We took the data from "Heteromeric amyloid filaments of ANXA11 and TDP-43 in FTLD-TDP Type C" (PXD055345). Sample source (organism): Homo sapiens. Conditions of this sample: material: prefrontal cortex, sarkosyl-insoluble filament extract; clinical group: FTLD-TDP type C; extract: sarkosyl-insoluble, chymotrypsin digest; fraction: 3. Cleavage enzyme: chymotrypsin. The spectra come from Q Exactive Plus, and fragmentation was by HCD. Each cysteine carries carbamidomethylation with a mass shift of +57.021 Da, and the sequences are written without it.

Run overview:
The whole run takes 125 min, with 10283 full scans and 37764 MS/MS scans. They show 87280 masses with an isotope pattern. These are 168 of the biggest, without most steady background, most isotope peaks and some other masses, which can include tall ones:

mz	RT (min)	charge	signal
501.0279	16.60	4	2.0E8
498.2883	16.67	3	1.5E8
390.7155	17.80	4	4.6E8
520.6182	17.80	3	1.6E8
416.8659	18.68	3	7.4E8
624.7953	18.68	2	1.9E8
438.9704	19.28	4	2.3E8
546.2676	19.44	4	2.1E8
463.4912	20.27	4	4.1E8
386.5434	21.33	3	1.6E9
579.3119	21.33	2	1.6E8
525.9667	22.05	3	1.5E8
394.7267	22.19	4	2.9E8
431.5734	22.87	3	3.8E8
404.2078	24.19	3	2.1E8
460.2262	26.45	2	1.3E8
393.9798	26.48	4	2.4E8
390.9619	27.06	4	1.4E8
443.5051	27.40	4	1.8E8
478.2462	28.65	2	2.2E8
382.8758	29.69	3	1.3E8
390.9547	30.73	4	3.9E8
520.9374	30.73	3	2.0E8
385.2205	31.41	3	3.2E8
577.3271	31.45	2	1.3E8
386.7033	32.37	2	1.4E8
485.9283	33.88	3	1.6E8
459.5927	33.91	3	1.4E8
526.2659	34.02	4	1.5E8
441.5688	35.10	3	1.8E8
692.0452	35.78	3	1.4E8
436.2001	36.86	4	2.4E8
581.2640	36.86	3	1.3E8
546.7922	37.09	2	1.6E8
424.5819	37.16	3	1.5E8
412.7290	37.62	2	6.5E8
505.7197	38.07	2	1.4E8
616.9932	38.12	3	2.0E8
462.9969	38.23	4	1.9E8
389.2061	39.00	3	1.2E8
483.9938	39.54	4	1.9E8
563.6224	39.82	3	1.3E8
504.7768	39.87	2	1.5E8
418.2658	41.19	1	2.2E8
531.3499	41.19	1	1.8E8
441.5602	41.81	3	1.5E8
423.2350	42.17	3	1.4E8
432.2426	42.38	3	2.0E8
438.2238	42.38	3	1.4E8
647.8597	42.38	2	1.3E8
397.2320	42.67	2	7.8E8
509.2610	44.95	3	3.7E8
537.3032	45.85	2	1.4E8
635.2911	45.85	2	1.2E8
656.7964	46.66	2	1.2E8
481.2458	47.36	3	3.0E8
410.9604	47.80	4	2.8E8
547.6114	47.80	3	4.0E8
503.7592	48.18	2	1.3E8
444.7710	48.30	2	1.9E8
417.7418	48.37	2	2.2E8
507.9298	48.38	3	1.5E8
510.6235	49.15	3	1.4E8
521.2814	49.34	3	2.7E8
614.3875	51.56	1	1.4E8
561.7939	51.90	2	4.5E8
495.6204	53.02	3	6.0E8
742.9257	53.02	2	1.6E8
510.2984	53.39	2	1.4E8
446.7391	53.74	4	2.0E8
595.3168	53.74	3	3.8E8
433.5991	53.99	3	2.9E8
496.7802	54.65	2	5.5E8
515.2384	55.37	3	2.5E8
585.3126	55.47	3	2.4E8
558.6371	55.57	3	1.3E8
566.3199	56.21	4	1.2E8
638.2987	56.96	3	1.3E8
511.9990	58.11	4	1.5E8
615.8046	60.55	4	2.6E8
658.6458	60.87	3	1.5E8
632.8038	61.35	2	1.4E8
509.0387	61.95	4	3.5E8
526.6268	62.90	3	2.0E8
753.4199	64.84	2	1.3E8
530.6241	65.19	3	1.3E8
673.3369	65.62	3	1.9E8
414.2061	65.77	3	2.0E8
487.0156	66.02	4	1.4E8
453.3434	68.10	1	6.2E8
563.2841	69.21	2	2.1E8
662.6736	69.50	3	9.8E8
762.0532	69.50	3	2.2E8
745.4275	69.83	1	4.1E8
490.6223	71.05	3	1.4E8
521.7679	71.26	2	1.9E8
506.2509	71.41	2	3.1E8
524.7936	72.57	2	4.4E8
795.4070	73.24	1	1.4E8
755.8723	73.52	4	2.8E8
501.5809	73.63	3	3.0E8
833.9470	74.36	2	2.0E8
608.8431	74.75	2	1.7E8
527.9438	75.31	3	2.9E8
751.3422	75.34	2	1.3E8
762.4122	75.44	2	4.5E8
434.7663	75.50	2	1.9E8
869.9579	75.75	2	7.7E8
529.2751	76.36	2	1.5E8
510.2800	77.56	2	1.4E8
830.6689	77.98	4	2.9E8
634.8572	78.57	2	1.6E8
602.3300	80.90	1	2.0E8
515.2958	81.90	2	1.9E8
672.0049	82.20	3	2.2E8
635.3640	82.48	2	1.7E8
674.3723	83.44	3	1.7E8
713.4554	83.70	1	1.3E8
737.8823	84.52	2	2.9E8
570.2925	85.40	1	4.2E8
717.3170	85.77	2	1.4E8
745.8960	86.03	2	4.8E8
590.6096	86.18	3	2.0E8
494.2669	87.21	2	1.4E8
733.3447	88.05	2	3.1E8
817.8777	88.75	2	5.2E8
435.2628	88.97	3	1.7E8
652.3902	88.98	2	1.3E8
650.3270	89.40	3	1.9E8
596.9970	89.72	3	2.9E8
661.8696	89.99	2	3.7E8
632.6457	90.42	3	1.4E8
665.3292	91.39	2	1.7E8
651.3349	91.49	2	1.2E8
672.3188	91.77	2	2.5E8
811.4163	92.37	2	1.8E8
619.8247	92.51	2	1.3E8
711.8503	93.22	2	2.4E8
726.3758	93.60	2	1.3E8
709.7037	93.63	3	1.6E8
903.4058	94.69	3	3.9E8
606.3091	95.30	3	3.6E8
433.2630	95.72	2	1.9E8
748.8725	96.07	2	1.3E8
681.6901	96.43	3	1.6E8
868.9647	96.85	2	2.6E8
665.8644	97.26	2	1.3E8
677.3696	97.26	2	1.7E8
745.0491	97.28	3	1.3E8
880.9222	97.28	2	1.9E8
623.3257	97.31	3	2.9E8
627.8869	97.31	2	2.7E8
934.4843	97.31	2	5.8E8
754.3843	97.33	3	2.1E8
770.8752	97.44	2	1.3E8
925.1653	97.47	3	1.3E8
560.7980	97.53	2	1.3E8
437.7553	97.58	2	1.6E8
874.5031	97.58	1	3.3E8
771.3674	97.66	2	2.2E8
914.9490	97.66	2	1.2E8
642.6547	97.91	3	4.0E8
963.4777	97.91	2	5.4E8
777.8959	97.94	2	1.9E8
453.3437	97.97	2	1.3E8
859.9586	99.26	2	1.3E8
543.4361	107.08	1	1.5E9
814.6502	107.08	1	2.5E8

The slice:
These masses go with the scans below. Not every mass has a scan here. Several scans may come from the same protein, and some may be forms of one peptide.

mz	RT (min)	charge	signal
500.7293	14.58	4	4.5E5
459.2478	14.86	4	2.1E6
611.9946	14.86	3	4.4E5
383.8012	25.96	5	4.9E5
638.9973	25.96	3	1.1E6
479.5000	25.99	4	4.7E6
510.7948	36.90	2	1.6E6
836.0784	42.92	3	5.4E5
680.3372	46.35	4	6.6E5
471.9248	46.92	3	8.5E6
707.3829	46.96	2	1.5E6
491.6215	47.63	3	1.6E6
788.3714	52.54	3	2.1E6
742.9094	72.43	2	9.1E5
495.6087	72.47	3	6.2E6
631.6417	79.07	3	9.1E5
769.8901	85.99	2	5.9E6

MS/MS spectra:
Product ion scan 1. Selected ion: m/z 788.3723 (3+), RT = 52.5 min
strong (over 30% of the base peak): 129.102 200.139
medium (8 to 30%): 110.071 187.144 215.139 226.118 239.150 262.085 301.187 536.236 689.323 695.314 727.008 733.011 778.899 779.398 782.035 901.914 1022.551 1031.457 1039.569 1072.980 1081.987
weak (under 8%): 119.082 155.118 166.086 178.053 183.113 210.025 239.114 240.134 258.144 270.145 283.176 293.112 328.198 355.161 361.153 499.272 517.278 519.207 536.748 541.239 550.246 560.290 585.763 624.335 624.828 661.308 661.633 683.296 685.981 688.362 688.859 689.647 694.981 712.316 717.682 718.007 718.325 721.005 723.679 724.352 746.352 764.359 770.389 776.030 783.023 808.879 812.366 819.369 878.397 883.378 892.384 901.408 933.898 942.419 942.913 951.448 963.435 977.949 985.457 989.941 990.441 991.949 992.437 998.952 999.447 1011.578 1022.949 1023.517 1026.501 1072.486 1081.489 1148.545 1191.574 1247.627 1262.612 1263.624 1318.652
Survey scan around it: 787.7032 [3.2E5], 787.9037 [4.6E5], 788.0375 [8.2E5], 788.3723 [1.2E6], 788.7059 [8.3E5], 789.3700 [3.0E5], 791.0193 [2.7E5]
Top candidate: AKTCVADESHAGCEKSLHTLF with an M+2 precursor, probability 90%
Peak assignments: {"imm(H)": 110.071, "y1": 166.086, "b2-NH3": 183.113, "b2": 200.139, "b3-H2O": 283.176, "b3": 301.187, "internal-TCV": 361.153, "y4-H2O": 499.272, "y4": 517.278, "b10-H2O++": 541.239, "b10++": 550.246, "b5": 560.290, "b11++": 585.763, "b7": 746.352, "precursor-NH3+++": 782.035, "y16++": 901.408, "y16++ isotope": 901.914, "y17-NH3++": 942.419, "y17-NH3++ isotope": 942.913, "y19-H2O++": 1072.486, "y19-NH3++": 1072.980, "y19++": 1081.489, "y19++ isotope": 1081.987, "y10": 1191.574, "y11": 1262.612, "y11 isotope": 1263.624}

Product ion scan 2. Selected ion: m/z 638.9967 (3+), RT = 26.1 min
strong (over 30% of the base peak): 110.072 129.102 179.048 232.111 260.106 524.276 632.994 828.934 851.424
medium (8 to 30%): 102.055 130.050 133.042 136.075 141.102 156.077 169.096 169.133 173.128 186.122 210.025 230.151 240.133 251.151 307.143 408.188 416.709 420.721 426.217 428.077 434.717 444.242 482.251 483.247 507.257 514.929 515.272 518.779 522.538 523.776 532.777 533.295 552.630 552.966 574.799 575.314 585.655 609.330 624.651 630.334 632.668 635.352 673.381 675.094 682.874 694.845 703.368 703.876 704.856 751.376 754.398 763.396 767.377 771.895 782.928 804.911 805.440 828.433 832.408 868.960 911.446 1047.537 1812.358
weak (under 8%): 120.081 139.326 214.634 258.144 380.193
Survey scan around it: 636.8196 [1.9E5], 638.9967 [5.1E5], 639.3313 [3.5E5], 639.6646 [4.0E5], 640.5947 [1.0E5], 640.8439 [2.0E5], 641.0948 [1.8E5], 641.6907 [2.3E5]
Top candidate: CVLHEKTPVSEKVTKC, probability 99%
Peak assignments: {"imm(E)": 102.055, "imm(H)": 110.072, "a1": 133.042, "y1": 179.048, "internal-KT": 230.151, "a2": 232.111, "internal-EK-H2O": 240.133, "internal-LH": 251.151, "internal-EK": 258.144, "b2": 260.106, "y2": 307.143, "internal-LHE": 380.193, "y3": 408.188, "y7++": 426.217, "b7++": 434.717, "internal-VSEK": 444.242, "b8++": 483.247, "y4": 507.257, "y9-H2O++": 515.272, "b9-H2O++": 523.776, "y9++": 524.276, "b9++": 532.777, "y14+++": 552.630, "y14+++ isotope": 552.966, "y10++": 574.799, "y11-NH3++": 630.334, "precursor-H2O+++": 632.994, "y5": 635.352, "y12-NH3++": 694.845, "y12++": 703.368, "b12++": 704.856, "b13++": 754.398, "y13-NH3++": 763.396, "b6": 767.377, "y13++": 771.895, "b14++": 804.911, "y14++": 828.433, "y14++ isotope": 828.934, "y7": 851.424, "b15++": 868.960, "y9": 1047.537}

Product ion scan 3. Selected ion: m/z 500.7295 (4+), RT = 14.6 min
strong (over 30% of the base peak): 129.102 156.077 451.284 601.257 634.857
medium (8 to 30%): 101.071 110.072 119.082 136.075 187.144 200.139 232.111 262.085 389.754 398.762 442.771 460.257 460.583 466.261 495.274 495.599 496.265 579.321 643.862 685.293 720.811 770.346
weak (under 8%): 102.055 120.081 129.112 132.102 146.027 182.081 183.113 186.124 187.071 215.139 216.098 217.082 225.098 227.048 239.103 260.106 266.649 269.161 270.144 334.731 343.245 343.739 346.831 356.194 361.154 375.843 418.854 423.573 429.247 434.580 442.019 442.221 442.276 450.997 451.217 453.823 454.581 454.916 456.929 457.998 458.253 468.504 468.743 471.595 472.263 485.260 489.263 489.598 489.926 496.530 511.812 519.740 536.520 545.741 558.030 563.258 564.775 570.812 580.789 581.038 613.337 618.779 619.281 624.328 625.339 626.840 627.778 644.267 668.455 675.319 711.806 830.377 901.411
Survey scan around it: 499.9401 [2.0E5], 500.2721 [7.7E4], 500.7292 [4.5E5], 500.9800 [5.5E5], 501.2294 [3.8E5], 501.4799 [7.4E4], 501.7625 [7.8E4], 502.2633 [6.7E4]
Top candidate: AKTCVADESHAGCEKSLH, probability 99%
Peak assignments: {"imm(E)": 102.055, "imm(H)": 110.072, "y1": 156.077, "b2-NH3": 183.113, "b2": 200.139, "y2": 269.161, "y9+++": 346.831, "y3": 356.194, "internal-TCV": 361.154, "y10+++": 375.843, "y11+++": 418.854, "y8++": 451.217, "y9++": 519.740, "y10++": 563.258, "y5": 613.337, "y11-H2O++": 618.779, "y11-H2O++ isotope": 619.281, "y11++": 627.778, "y12++": 685.293, "y13-H2O++": 711.806, "y13++": 720.811, "y14++": 770.346, "y7": 830.377, "y8": 901.411}

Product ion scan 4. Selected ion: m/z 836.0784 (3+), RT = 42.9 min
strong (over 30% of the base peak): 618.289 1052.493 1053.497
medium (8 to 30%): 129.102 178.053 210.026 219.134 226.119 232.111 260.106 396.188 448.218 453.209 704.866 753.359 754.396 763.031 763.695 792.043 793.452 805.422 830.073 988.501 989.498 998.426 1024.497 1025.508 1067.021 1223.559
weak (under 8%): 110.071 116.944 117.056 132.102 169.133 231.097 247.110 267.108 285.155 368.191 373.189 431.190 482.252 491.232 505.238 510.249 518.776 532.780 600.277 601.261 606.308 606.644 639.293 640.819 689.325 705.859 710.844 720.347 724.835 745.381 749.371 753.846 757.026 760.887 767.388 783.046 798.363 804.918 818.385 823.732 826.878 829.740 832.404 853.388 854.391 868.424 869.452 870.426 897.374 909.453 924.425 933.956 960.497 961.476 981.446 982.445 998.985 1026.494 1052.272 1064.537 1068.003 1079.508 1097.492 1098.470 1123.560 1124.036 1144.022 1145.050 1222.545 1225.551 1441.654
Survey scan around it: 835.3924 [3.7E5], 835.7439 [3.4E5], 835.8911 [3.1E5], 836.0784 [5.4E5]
Top candidate: CVLHEKTPVSEKVTKCCTESL with an M+1 precursor, probability 99%
Peak assignments: {"imm(H)": 110.071, "y1": 132.102, "y2": 219.134, "a2": 232.111, "b2": 260.106, "b3": 373.189, "a4": 482.252, "b4": 510.249, "b9++": 532.780, "b5": 639.293, "b11++": 640.819, "b12++": 704.866, "b13-H2O++": 745.381, "b6-H2O": 749.371, "b13++": 754.396, "b6": 767.388, "b14++": 804.918, "b14++ isotope": 805.422, "precursor-H2O+++": 829.740, "precursor-NH3+++": 830.073, "b7": 868.424, "y7": 897.374, "y16++": 933.956, "y17-H2O++": 989.498, "y8": 998.426, "b9": 1064.537, "y18++": 1067.021, "b18++": 1079.508, "y9": 1097.492, "y19++": 1123.560, "y12": 1441.654}

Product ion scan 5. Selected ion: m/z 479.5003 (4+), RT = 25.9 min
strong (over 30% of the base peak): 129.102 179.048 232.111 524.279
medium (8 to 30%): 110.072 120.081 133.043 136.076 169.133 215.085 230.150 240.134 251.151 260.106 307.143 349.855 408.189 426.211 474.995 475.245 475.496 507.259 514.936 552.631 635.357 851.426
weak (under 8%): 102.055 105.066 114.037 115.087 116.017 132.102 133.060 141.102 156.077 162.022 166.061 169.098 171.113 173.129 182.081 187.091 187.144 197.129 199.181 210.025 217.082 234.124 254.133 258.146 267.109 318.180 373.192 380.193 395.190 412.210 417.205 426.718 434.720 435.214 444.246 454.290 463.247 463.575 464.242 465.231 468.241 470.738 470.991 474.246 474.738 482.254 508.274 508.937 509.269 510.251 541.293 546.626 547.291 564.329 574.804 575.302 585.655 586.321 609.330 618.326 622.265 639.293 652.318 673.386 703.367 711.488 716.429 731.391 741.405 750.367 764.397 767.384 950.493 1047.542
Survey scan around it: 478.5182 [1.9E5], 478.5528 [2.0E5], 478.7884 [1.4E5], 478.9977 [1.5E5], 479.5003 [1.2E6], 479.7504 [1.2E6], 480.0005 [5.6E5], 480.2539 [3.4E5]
The same neutral mass as scan 2, in a different charge state and at about the same time. Recurring here: that scan's y5, y7, y7++, y9, y9++, y10++, y12++ and y14+++.
Top candidate: CVLHEKTPVSEKVTKC, probability 99%
Peak assignments: {"imm(E)": 102.055, "imm(H)": 110.072, "a1": 133.043, "internal-PV-CO": 169.133, "y1": 179.048, "internal-PV": 197.129, "internal-SE": 217.082, "internal-KT": 230.150, "a2": 232.111, "internal-EK-H2O": 240.134, "internal-LH": 251.151, "y4++": 254.133, "internal-EK": 258.146, "b2": 260.106, "internal-HE": 267.109, "y2": 307.143, "y5++": 318.180, "y9+++": 349.855, "b3": 373.192, "internal-LHE": 380.193, "y3": 408.189, "y7-H2O++": 417.205, "y7++": 426.211, "b7++": 434.720, "internal-VSEK": 444.246, "b8-H2O++": 474.246, "b8-NH3++": 474.738, "precursor-H2O++++": 474.995, "precursor-NH3++++": 475.245, "precursor-NH3++++ isotope": 475.496, "a4": 482.254, "y4": 507.259, "b4": 510.251, "y13+++": 514.936, "y9++": 524.279, "y14+++": 552.631, "y10++": 574.804, "y10++ isotope": 575.302, "y15+++": 585.655, "y5-NH3": 618.326, "y5": 635.357, "b5": 639.293, "y12++": 703.367, "b6-NH3": 750.367, "y6": 764.397, "b6": 767.384, "y7": 851.426, "y8": 950.493, "y9": 1047.542}

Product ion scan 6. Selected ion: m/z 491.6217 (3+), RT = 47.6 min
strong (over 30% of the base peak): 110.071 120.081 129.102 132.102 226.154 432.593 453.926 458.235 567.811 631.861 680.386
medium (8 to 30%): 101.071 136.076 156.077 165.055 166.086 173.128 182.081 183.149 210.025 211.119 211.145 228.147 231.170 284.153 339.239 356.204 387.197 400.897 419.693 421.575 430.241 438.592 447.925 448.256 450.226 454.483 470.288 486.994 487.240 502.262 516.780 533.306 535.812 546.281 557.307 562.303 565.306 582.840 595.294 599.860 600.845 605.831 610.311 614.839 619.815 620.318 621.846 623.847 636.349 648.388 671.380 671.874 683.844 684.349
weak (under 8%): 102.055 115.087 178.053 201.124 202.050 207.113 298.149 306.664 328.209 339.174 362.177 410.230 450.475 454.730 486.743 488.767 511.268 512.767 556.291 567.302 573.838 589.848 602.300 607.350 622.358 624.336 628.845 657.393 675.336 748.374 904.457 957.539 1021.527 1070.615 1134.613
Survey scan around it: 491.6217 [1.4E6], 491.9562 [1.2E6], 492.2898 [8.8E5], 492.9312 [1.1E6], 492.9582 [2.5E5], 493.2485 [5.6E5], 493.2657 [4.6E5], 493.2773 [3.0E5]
Top candidate: LPKIETM(ox)REKVL, probability 99%
Peak assignments: {"imm(E)": 102.055, "y1": 132.102, "a2": 183.149, "b2": 211.145, "y2": 231.170, "b3": 339.239, "y10+++": 421.575, "y11+++": 453.926, "precursor-CH4SO+++": 470.288, "y8-H2O++": 502.262, "y8++": 511.268, "y9-CH4SO++": 535.812, "y9++": 567.811, "y10-CH4SO++": 599.860, "b10++": 621.846, "y10++": 631.861, "y11-CH4SO++": 648.388, "b11++": 671.380, "y11-NH3++": 671.874, "y11++": 680.386, "y8-CH4SO": 957.539, "y8": 1021.527, "y9-CH4SO": 1070.615, "y9": 1134.613}

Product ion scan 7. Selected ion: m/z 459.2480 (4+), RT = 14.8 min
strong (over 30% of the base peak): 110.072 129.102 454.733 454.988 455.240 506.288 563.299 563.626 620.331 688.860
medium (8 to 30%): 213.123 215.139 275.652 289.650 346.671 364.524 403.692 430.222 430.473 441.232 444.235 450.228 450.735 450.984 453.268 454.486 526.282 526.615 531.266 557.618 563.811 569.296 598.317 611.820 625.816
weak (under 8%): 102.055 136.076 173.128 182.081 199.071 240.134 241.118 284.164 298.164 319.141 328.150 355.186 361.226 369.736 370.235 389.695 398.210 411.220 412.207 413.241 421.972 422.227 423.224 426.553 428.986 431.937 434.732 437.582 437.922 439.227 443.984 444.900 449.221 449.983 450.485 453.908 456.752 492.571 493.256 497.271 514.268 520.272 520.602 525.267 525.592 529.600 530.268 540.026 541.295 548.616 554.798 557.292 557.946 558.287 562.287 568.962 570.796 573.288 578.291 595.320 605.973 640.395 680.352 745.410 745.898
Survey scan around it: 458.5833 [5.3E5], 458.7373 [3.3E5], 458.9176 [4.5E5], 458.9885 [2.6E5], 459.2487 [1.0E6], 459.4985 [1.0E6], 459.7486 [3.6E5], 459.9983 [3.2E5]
Top candidate: KESLHNNPANRRTTPV, probability 99%
Peak assignments: {"imm(E)": 102.055, "imm(H)": 110.072, "y2": 215.139, "b2-H2O": 240.134, "b2-NH3": 241.118, "b5-NH3++": 289.650, "b5++": 298.164, "b3-NH3": 328.150, "b6-NH3++": 346.671, "b6++": 355.186, "b7-NH3++": 403.692, "b7++": 412.207, "y7-H2O++": 413.241, "b4-NH3": 441.232, "precursor-NH3++++": 454.988, "precursor-NH3++++ isotope": 455.240, "y13+++": 497.271, "y9++": 506.288, "y14+++": 526.282, "y14+++ isotope": 526.615, "y10-NH3++": 554.798, "y15+++": 569.296, "b5-NH3": 578.291, "b5": 595.320, "y11-NH3++": 611.820, "y11++": 620.331, "y12-NH3++": 680.352, "y12++": 688.860, "y13++": 745.410}

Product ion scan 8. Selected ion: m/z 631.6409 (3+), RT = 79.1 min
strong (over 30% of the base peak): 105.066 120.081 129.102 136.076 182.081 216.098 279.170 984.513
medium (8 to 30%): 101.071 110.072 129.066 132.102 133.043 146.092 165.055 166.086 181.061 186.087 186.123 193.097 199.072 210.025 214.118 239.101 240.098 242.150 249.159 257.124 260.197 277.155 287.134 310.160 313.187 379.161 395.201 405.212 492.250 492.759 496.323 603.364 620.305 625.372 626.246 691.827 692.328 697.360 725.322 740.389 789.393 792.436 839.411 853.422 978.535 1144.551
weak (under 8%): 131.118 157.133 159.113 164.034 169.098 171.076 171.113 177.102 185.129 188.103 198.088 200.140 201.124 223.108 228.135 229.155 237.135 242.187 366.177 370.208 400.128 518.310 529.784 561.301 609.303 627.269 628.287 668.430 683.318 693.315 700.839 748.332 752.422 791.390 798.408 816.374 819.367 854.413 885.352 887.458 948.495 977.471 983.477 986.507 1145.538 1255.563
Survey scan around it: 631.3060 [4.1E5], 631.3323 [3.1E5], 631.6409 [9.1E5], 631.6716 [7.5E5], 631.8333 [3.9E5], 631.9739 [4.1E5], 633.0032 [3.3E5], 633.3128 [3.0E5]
Top candidate: SQYLQQCPFDEHVKL with an M+1 precursor, probability 99%
Peak assignments: {"imm(Q)": 101.071, "imm(H)": 110.072, "imm(F)": 120.081, "y1": 132.102, "imm(C(cam))": 133.043, "imm(Y)": 136.076, "a2": 188.103, "b2-H2O": 198.088, "b2-NH3": 199.072, "b2": 216.098, "y2-H2O": 242.187, "y2": 260.197, "y5++": 313.187, "internal-EHV": 366.177, "internal-LQQ": 370.208, "b3": 379.161, "internal-QYL": 405.212, "b4": 492.250, "y8++": 492.759, "y4": 496.323, "b5": 620.305, "y5": 625.372, "y10-NH3++": 628.287, "y11-H2O++": 691.827, "y11-NH3++": 692.328, "y11++": 700.839, "internal-PFDEHV": 725.322, "y6": 740.389, "y7": 887.458, "y8": 984.513, "y9": 1144.551, "y10-NH3": 1255.563}

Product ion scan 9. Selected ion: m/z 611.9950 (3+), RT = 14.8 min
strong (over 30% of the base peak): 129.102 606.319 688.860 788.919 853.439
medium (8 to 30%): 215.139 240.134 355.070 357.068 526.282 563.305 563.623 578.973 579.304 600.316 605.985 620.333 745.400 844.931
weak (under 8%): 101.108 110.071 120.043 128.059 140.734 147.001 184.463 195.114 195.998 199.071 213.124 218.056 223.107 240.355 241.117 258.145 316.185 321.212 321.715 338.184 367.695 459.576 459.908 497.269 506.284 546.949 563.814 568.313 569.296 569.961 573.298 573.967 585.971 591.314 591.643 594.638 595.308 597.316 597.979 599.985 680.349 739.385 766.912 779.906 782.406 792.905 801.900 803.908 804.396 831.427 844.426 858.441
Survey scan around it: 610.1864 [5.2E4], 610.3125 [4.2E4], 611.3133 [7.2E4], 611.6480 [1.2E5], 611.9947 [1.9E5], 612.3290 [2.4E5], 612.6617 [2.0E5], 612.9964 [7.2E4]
The same neutral mass as scan 7, in a different charge state and at about the same time. The peaks in common include that scan's y2, y9++, y11++, y12++, y13++, y13+++, y14+++ and y15+++.
Top candidate: KESLHNNPANRRTTPV, probability 99%
Peak assignments: {"a1": 101.108, "imm(H)": 110.071, "y2": 215.139, "b2-H2O": 240.134, "b2-NH3": 241.117, "b2": 258.145, "y3": 316.185, "internal-SLH": 338.184, "y13+++": 497.269, "y9++": 506.284, "y14+++": 526.282, "y10++": 563.305, "y15+++": 569.296, "b5": 595.308, "precursor-H2O+++": 605.985, "precursor-NH3+++": 606.319, "y11++": 620.333, "y12-NH3++": 680.349, "y12++": 688.860, "y13++": 745.400, "y14-H2O++": 779.906, "y14++": 788.919, "b14-NH3++": 801.900, "y15-H2O++": 844.426, "y15-NH3++": 844.931, "y15++": 853.439}

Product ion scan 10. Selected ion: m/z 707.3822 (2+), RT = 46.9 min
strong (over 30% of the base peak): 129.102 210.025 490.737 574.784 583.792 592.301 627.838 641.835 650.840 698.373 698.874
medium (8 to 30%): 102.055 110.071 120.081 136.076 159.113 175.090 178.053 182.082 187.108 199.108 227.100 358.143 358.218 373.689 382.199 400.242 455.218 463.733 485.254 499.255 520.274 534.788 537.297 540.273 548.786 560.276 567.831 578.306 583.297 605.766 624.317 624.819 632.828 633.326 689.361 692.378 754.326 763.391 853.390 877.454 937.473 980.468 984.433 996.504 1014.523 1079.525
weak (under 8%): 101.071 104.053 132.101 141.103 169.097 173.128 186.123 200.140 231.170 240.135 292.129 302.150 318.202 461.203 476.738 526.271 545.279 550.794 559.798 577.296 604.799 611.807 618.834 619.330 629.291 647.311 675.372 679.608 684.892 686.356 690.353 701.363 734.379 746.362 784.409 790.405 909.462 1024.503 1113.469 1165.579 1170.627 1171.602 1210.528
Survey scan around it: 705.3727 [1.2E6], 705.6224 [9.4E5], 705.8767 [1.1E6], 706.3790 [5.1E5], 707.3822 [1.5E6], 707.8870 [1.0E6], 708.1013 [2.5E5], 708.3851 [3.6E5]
Top candidate: SRRHPEYAVSVL, probability 99%
Peak assignments: {"imm(E)": 102.055, "imm(H)": 110.071, "y1": 132.101, "imm(Y)": 136.076, "internal-VS-CO": 159.113, "internal-VS-H2O": 169.097, "internal-VS": 187.108, "internal-PE-CO": 199.108, "internal-PE": 227.100, "y2": 231.170, "y3": 318.202, "b6-NH3++": 373.689, "b6++": 382.199, "b3": 400.242, "b7-NH3++": 455.218, "internal-PEYA": 461.203, "b7++": 463.733, "b8-NH3++": 490.737, "b8++": 499.255, "b4-NH3": 520.274, "b4": 537.297, "b9-NH3++": 540.273, "b9++": 548.786, "y10-NH3++": 577.296, "b10-H2O++": 583.297, "b10-NH3++": 583.792, "b10++": 592.301, "b11-H2O++": 632.828, "b11-NH3++": 633.326, "b11++": 641.835, "precursor-H2O++": 698.373, "precursor-NH3++": 698.874, "b6-NH3": 746.362, "b6": 763.391, "b8-NH3": 980.468, "y9-H2O": 996.504, "y9": 1014.523, "b9-NH3": 1079.525, "b10-H2O": 1165.579, "y10": 1170.627}

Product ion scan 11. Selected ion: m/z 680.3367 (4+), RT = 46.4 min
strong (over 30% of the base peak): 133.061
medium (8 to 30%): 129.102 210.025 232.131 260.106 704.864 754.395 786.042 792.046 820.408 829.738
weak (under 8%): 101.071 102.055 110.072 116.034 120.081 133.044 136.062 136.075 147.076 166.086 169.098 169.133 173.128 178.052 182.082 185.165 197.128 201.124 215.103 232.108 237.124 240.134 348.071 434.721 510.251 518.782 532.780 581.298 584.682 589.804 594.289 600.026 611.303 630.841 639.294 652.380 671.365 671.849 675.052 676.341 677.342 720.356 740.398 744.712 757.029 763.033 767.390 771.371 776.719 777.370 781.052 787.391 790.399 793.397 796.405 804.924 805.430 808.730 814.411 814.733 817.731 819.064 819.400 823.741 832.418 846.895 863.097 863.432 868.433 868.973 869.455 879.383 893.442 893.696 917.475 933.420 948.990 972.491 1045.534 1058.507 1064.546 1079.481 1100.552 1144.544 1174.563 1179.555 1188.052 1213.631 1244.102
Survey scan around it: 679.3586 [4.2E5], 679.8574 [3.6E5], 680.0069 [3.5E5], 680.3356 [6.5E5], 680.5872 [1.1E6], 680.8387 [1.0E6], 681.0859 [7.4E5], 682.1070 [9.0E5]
Against scan 5, this peptide measures about 803.35 Da heavier. Shared peaks include that scan's b2, b4, b5, b6 and b7++. Shifted by that mass, divided by the ion's charge: scan 5's y14+++ to 820.408 (y21+++ here).
Top candidate: CVLHEKTPVSEKVTKCCTESLVN, probability 99%
Peak assignments: {"imm(E)": 102.055, "imm(H)": 110.072, "y1-NH3": 116.034, "a1": 133.044, "y1": 133.061, "internal-PV-CO": 169.133, "internal-VT-CO": 173.128, "internal-PV": 197.128, "internal-VT": 201.124, "y2-NH3": 215.103, "a2": 232.108, "y2": 232.131, "b2": 260.106, "b7++": 434.721, "b4": 510.251, "b9++": 532.780, "b5": 639.294, "b12++": 704.864, "b13++": 754.395, "b19+++": 763.033, "b6": 767.390, "b20+++": 792.046, "b14-NH3++": 796.405, "b14++": 804.924, "b14++ isotope": 805.430, "y21+++": 820.408, "b21+++": 829.738, "b7": 868.433, "b15++": 868.973, "b16++": 948.990, "b9": 1064.546, "b21++": 1244.102}

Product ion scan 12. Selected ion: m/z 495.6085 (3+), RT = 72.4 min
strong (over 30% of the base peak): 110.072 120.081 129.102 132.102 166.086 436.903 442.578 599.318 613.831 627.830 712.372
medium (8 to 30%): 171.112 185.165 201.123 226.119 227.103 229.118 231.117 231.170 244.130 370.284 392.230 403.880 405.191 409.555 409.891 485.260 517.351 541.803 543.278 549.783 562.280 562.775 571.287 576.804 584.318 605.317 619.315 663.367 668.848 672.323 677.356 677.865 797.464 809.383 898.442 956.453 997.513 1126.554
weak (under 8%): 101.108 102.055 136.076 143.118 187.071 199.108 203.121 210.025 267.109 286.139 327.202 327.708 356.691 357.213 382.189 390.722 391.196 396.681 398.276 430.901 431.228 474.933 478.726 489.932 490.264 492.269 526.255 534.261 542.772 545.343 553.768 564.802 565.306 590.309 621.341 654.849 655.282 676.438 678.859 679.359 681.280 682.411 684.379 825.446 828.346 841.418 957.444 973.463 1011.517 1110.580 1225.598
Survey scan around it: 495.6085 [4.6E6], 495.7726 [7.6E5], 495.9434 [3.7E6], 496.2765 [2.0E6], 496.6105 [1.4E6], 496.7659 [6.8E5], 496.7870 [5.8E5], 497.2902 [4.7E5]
Top candidate: KDLGEEHFKGLVL, probability 99%
Peak assignments: {"a1": 101.108, "imm(E)": 102.055, "imm(H)": 110.072, "imm(F)": 120.081, "y1": 132.102, "b4-NH3++": 199.108, "b2-H2O": 226.119, "b2-NH3": 227.103, "y2": 231.170, "b2": 244.130, "internal-DLG": 286.139, "b3": 357.213, "b7-NH3++": 396.681, "internal-KGLV": 398.276, "b7++": 405.191, "b8++": 478.726, "precursor-NH3+++": 489.932, "precursor-NH3+++ isotope": 490.264, "b5-NH3": 526.255, "b9-NH3++": 534.261, "b9++": 542.772, "b5": 543.278, "b10-H2O++": 562.280, "b10-NH3++": 562.775, "y10++": 564.802, "y10++ isotope": 565.306, "b10++": 571.287, "b11-NH3++": 619.315, "y11++": 621.341, "b11++": 627.830, "b6-NH3": 655.282, "b12-NH3++": 668.848, "b6": 672.323, "y6": 676.438, "b12++": 677.356, "y12++": 678.859, "y12++ isotope": 679.359, "b7": 809.383, "b8": 956.453, "y10-H2O": 1110.580}

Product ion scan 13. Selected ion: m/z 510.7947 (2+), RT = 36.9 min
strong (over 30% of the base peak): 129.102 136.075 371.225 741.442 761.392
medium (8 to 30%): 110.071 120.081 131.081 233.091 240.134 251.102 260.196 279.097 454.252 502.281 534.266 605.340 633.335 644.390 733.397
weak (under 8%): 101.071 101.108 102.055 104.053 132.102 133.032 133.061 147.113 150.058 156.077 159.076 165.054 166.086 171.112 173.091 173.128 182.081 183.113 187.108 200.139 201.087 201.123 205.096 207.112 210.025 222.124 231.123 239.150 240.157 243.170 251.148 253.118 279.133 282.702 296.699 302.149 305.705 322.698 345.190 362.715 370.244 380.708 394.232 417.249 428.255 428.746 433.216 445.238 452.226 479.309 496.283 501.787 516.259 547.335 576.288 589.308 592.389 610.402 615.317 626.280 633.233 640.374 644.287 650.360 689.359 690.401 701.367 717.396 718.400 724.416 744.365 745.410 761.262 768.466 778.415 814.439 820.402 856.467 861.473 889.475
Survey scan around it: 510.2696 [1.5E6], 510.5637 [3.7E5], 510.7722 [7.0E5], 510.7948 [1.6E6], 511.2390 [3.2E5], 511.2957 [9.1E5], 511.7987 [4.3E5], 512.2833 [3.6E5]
Top candidate: YDVRVQKI, probability 45%; RFETVQKL, probability 40%; none of these, probability 15%
Another sequence also explains some of the peaks.
Peak assignments (best match): {"imm(Q)": 101.071, "imm(K)": 101.108, "y1": 132.102, "imm(Y)": 136.075, "y2-NH3": 243.170, "a2": 251.102, "y2": 260.196, "b2": 279.097, "y3-H2O": 370.244, "y3-NH3": 371.225, "precursor-H2O++": 501.787, "precursor-NH3++": 502.281, "b4-H2O": 516.259, "b4": 534.266, "a5": 605.340, "b5-H2O": 615.317, "b5": 633.335, "a6": 733.397, "b6-NH3": 744.365, "b6": 761.392}

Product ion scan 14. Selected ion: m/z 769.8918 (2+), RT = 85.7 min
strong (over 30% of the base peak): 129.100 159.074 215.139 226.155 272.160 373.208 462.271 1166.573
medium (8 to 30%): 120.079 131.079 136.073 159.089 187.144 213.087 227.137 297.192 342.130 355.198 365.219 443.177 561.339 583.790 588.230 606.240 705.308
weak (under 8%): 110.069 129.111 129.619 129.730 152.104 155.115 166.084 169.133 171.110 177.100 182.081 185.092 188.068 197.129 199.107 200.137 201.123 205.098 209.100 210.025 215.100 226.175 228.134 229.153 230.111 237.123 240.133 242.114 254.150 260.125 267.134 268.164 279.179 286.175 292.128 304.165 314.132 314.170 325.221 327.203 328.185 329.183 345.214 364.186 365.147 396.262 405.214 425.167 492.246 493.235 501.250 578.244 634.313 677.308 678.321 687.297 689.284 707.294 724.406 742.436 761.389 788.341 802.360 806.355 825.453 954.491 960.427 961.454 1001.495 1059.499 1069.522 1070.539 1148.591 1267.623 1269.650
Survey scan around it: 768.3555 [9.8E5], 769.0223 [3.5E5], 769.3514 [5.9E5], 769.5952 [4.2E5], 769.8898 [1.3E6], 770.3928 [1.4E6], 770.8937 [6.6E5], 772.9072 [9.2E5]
Top candidate: SALTPDETYVPKAF, probability 99%
Peak assignments: {"imm(F)": 120.079, "a2": 131.079, "imm(Y)": 136.073, "b2": 159.074, "y1": 166.084, "internal-VP-CO": 169.133, "internal-PD-CO": 185.092, "internal-LT-CO": 187.144, "internal-VP": 197.129, "internal-TP": 199.107, "internal-PD": 213.087, "internal-LT": 215.139, "internal-PK": 226.155, "y2": 237.123, "b3-H2O": 254.150, "internal-ALT-H2O": 268.164, "b3": 272.160, "internal-ALT": 286.175, "internal-PKA": 297.192, "internal-TPD": 314.132, "internal-VPK": 325.221, "internal-PDE": 342.130, "a4": 345.214, "b4-H2O": 355.198, "internal-TYV": 364.186, "y3": 365.219, "b4": 373.208, "internal-VPKA": 396.262, "internal-TPDE": 443.177, "y4": 462.271, "y5": 561.339, "y10++": 583.790, "internal-PDETY": 606.240, "y11++": 634.313, "internal-PDETYV": 705.308, "y6": 724.406, "y7": 825.453, "y8": 954.491, "b9-H2O": 960.427, "b10-H2O": 1059.499, "y9": 1069.522, "y10": 1166.573, "y11": 1267.623}

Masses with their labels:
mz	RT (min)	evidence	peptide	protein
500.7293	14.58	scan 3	AKTCVADESHAGCEKSLH	ALB of Bos taurus, a contaminant
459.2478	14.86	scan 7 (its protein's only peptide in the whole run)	KESLHNNPANRRTTPV	CACNG3 (rests on one peptide)
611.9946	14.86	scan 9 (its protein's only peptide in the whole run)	KESLHNNPANRRTTPV	CACNG3 (rests on one peptide)
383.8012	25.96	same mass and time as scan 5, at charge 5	CVLHEKTPVSEKVTKC	ALB of Bos taurus, a contaminant
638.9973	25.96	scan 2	CVLHEKTPVSEKVTKC	ALB of Bos taurus, a contaminant
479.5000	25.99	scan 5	CVLHEKTPVSEKVTKC	ALB of Bos taurus, a contaminant
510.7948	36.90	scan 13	YDVRVQKI (only a guess)	-
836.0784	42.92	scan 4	CVLHEKTPVSEKVTKCCTESL with an M+1 precursor	ALB of Bos taurus, a contaminant
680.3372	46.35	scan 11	CVLHEKTPVSEKVTKCCTESLVN	ALB of Bos taurus, a contaminant
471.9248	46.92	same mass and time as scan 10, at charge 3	SRRHPEYAVSVL	ALB of Bos taurus, a contaminant
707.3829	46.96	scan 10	SRRHPEYAVSVL	ALB of Bos taurus, a contaminant
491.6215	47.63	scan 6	LPKIETM(ox)REKVL	ALB of Bos taurus, a contaminant
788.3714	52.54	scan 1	AKTCVADESHAGCEKSLHTLF with an M+2 precursor	ALB of Bos taurus, a contaminant
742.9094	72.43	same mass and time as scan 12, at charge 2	KDLGEEHFKGLVL	ALB of Bos taurus, a contaminant
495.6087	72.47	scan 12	KDLGEEHFKGLVL	ALB of Bos taurus, a contaminant
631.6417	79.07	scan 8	SQYLQQCPFDEHVKL with an M+1 precursor	ALB of Bos taurus, a contaminant
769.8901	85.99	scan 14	SALTPDETYVPKAF	ALB of Bos taurus, a contaminant

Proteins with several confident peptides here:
- Scans 1, 2, 3, 4, 5, 6, 8, 10, 11, 12 and 14: 10 peptides of Albumin (ALB, P02769, Bos taurus), a common contaminant. These scans cover residues 36-48, 52-66, 74-94, 202-213, 358-369, 484-506 and 512-525 of its 607 residues.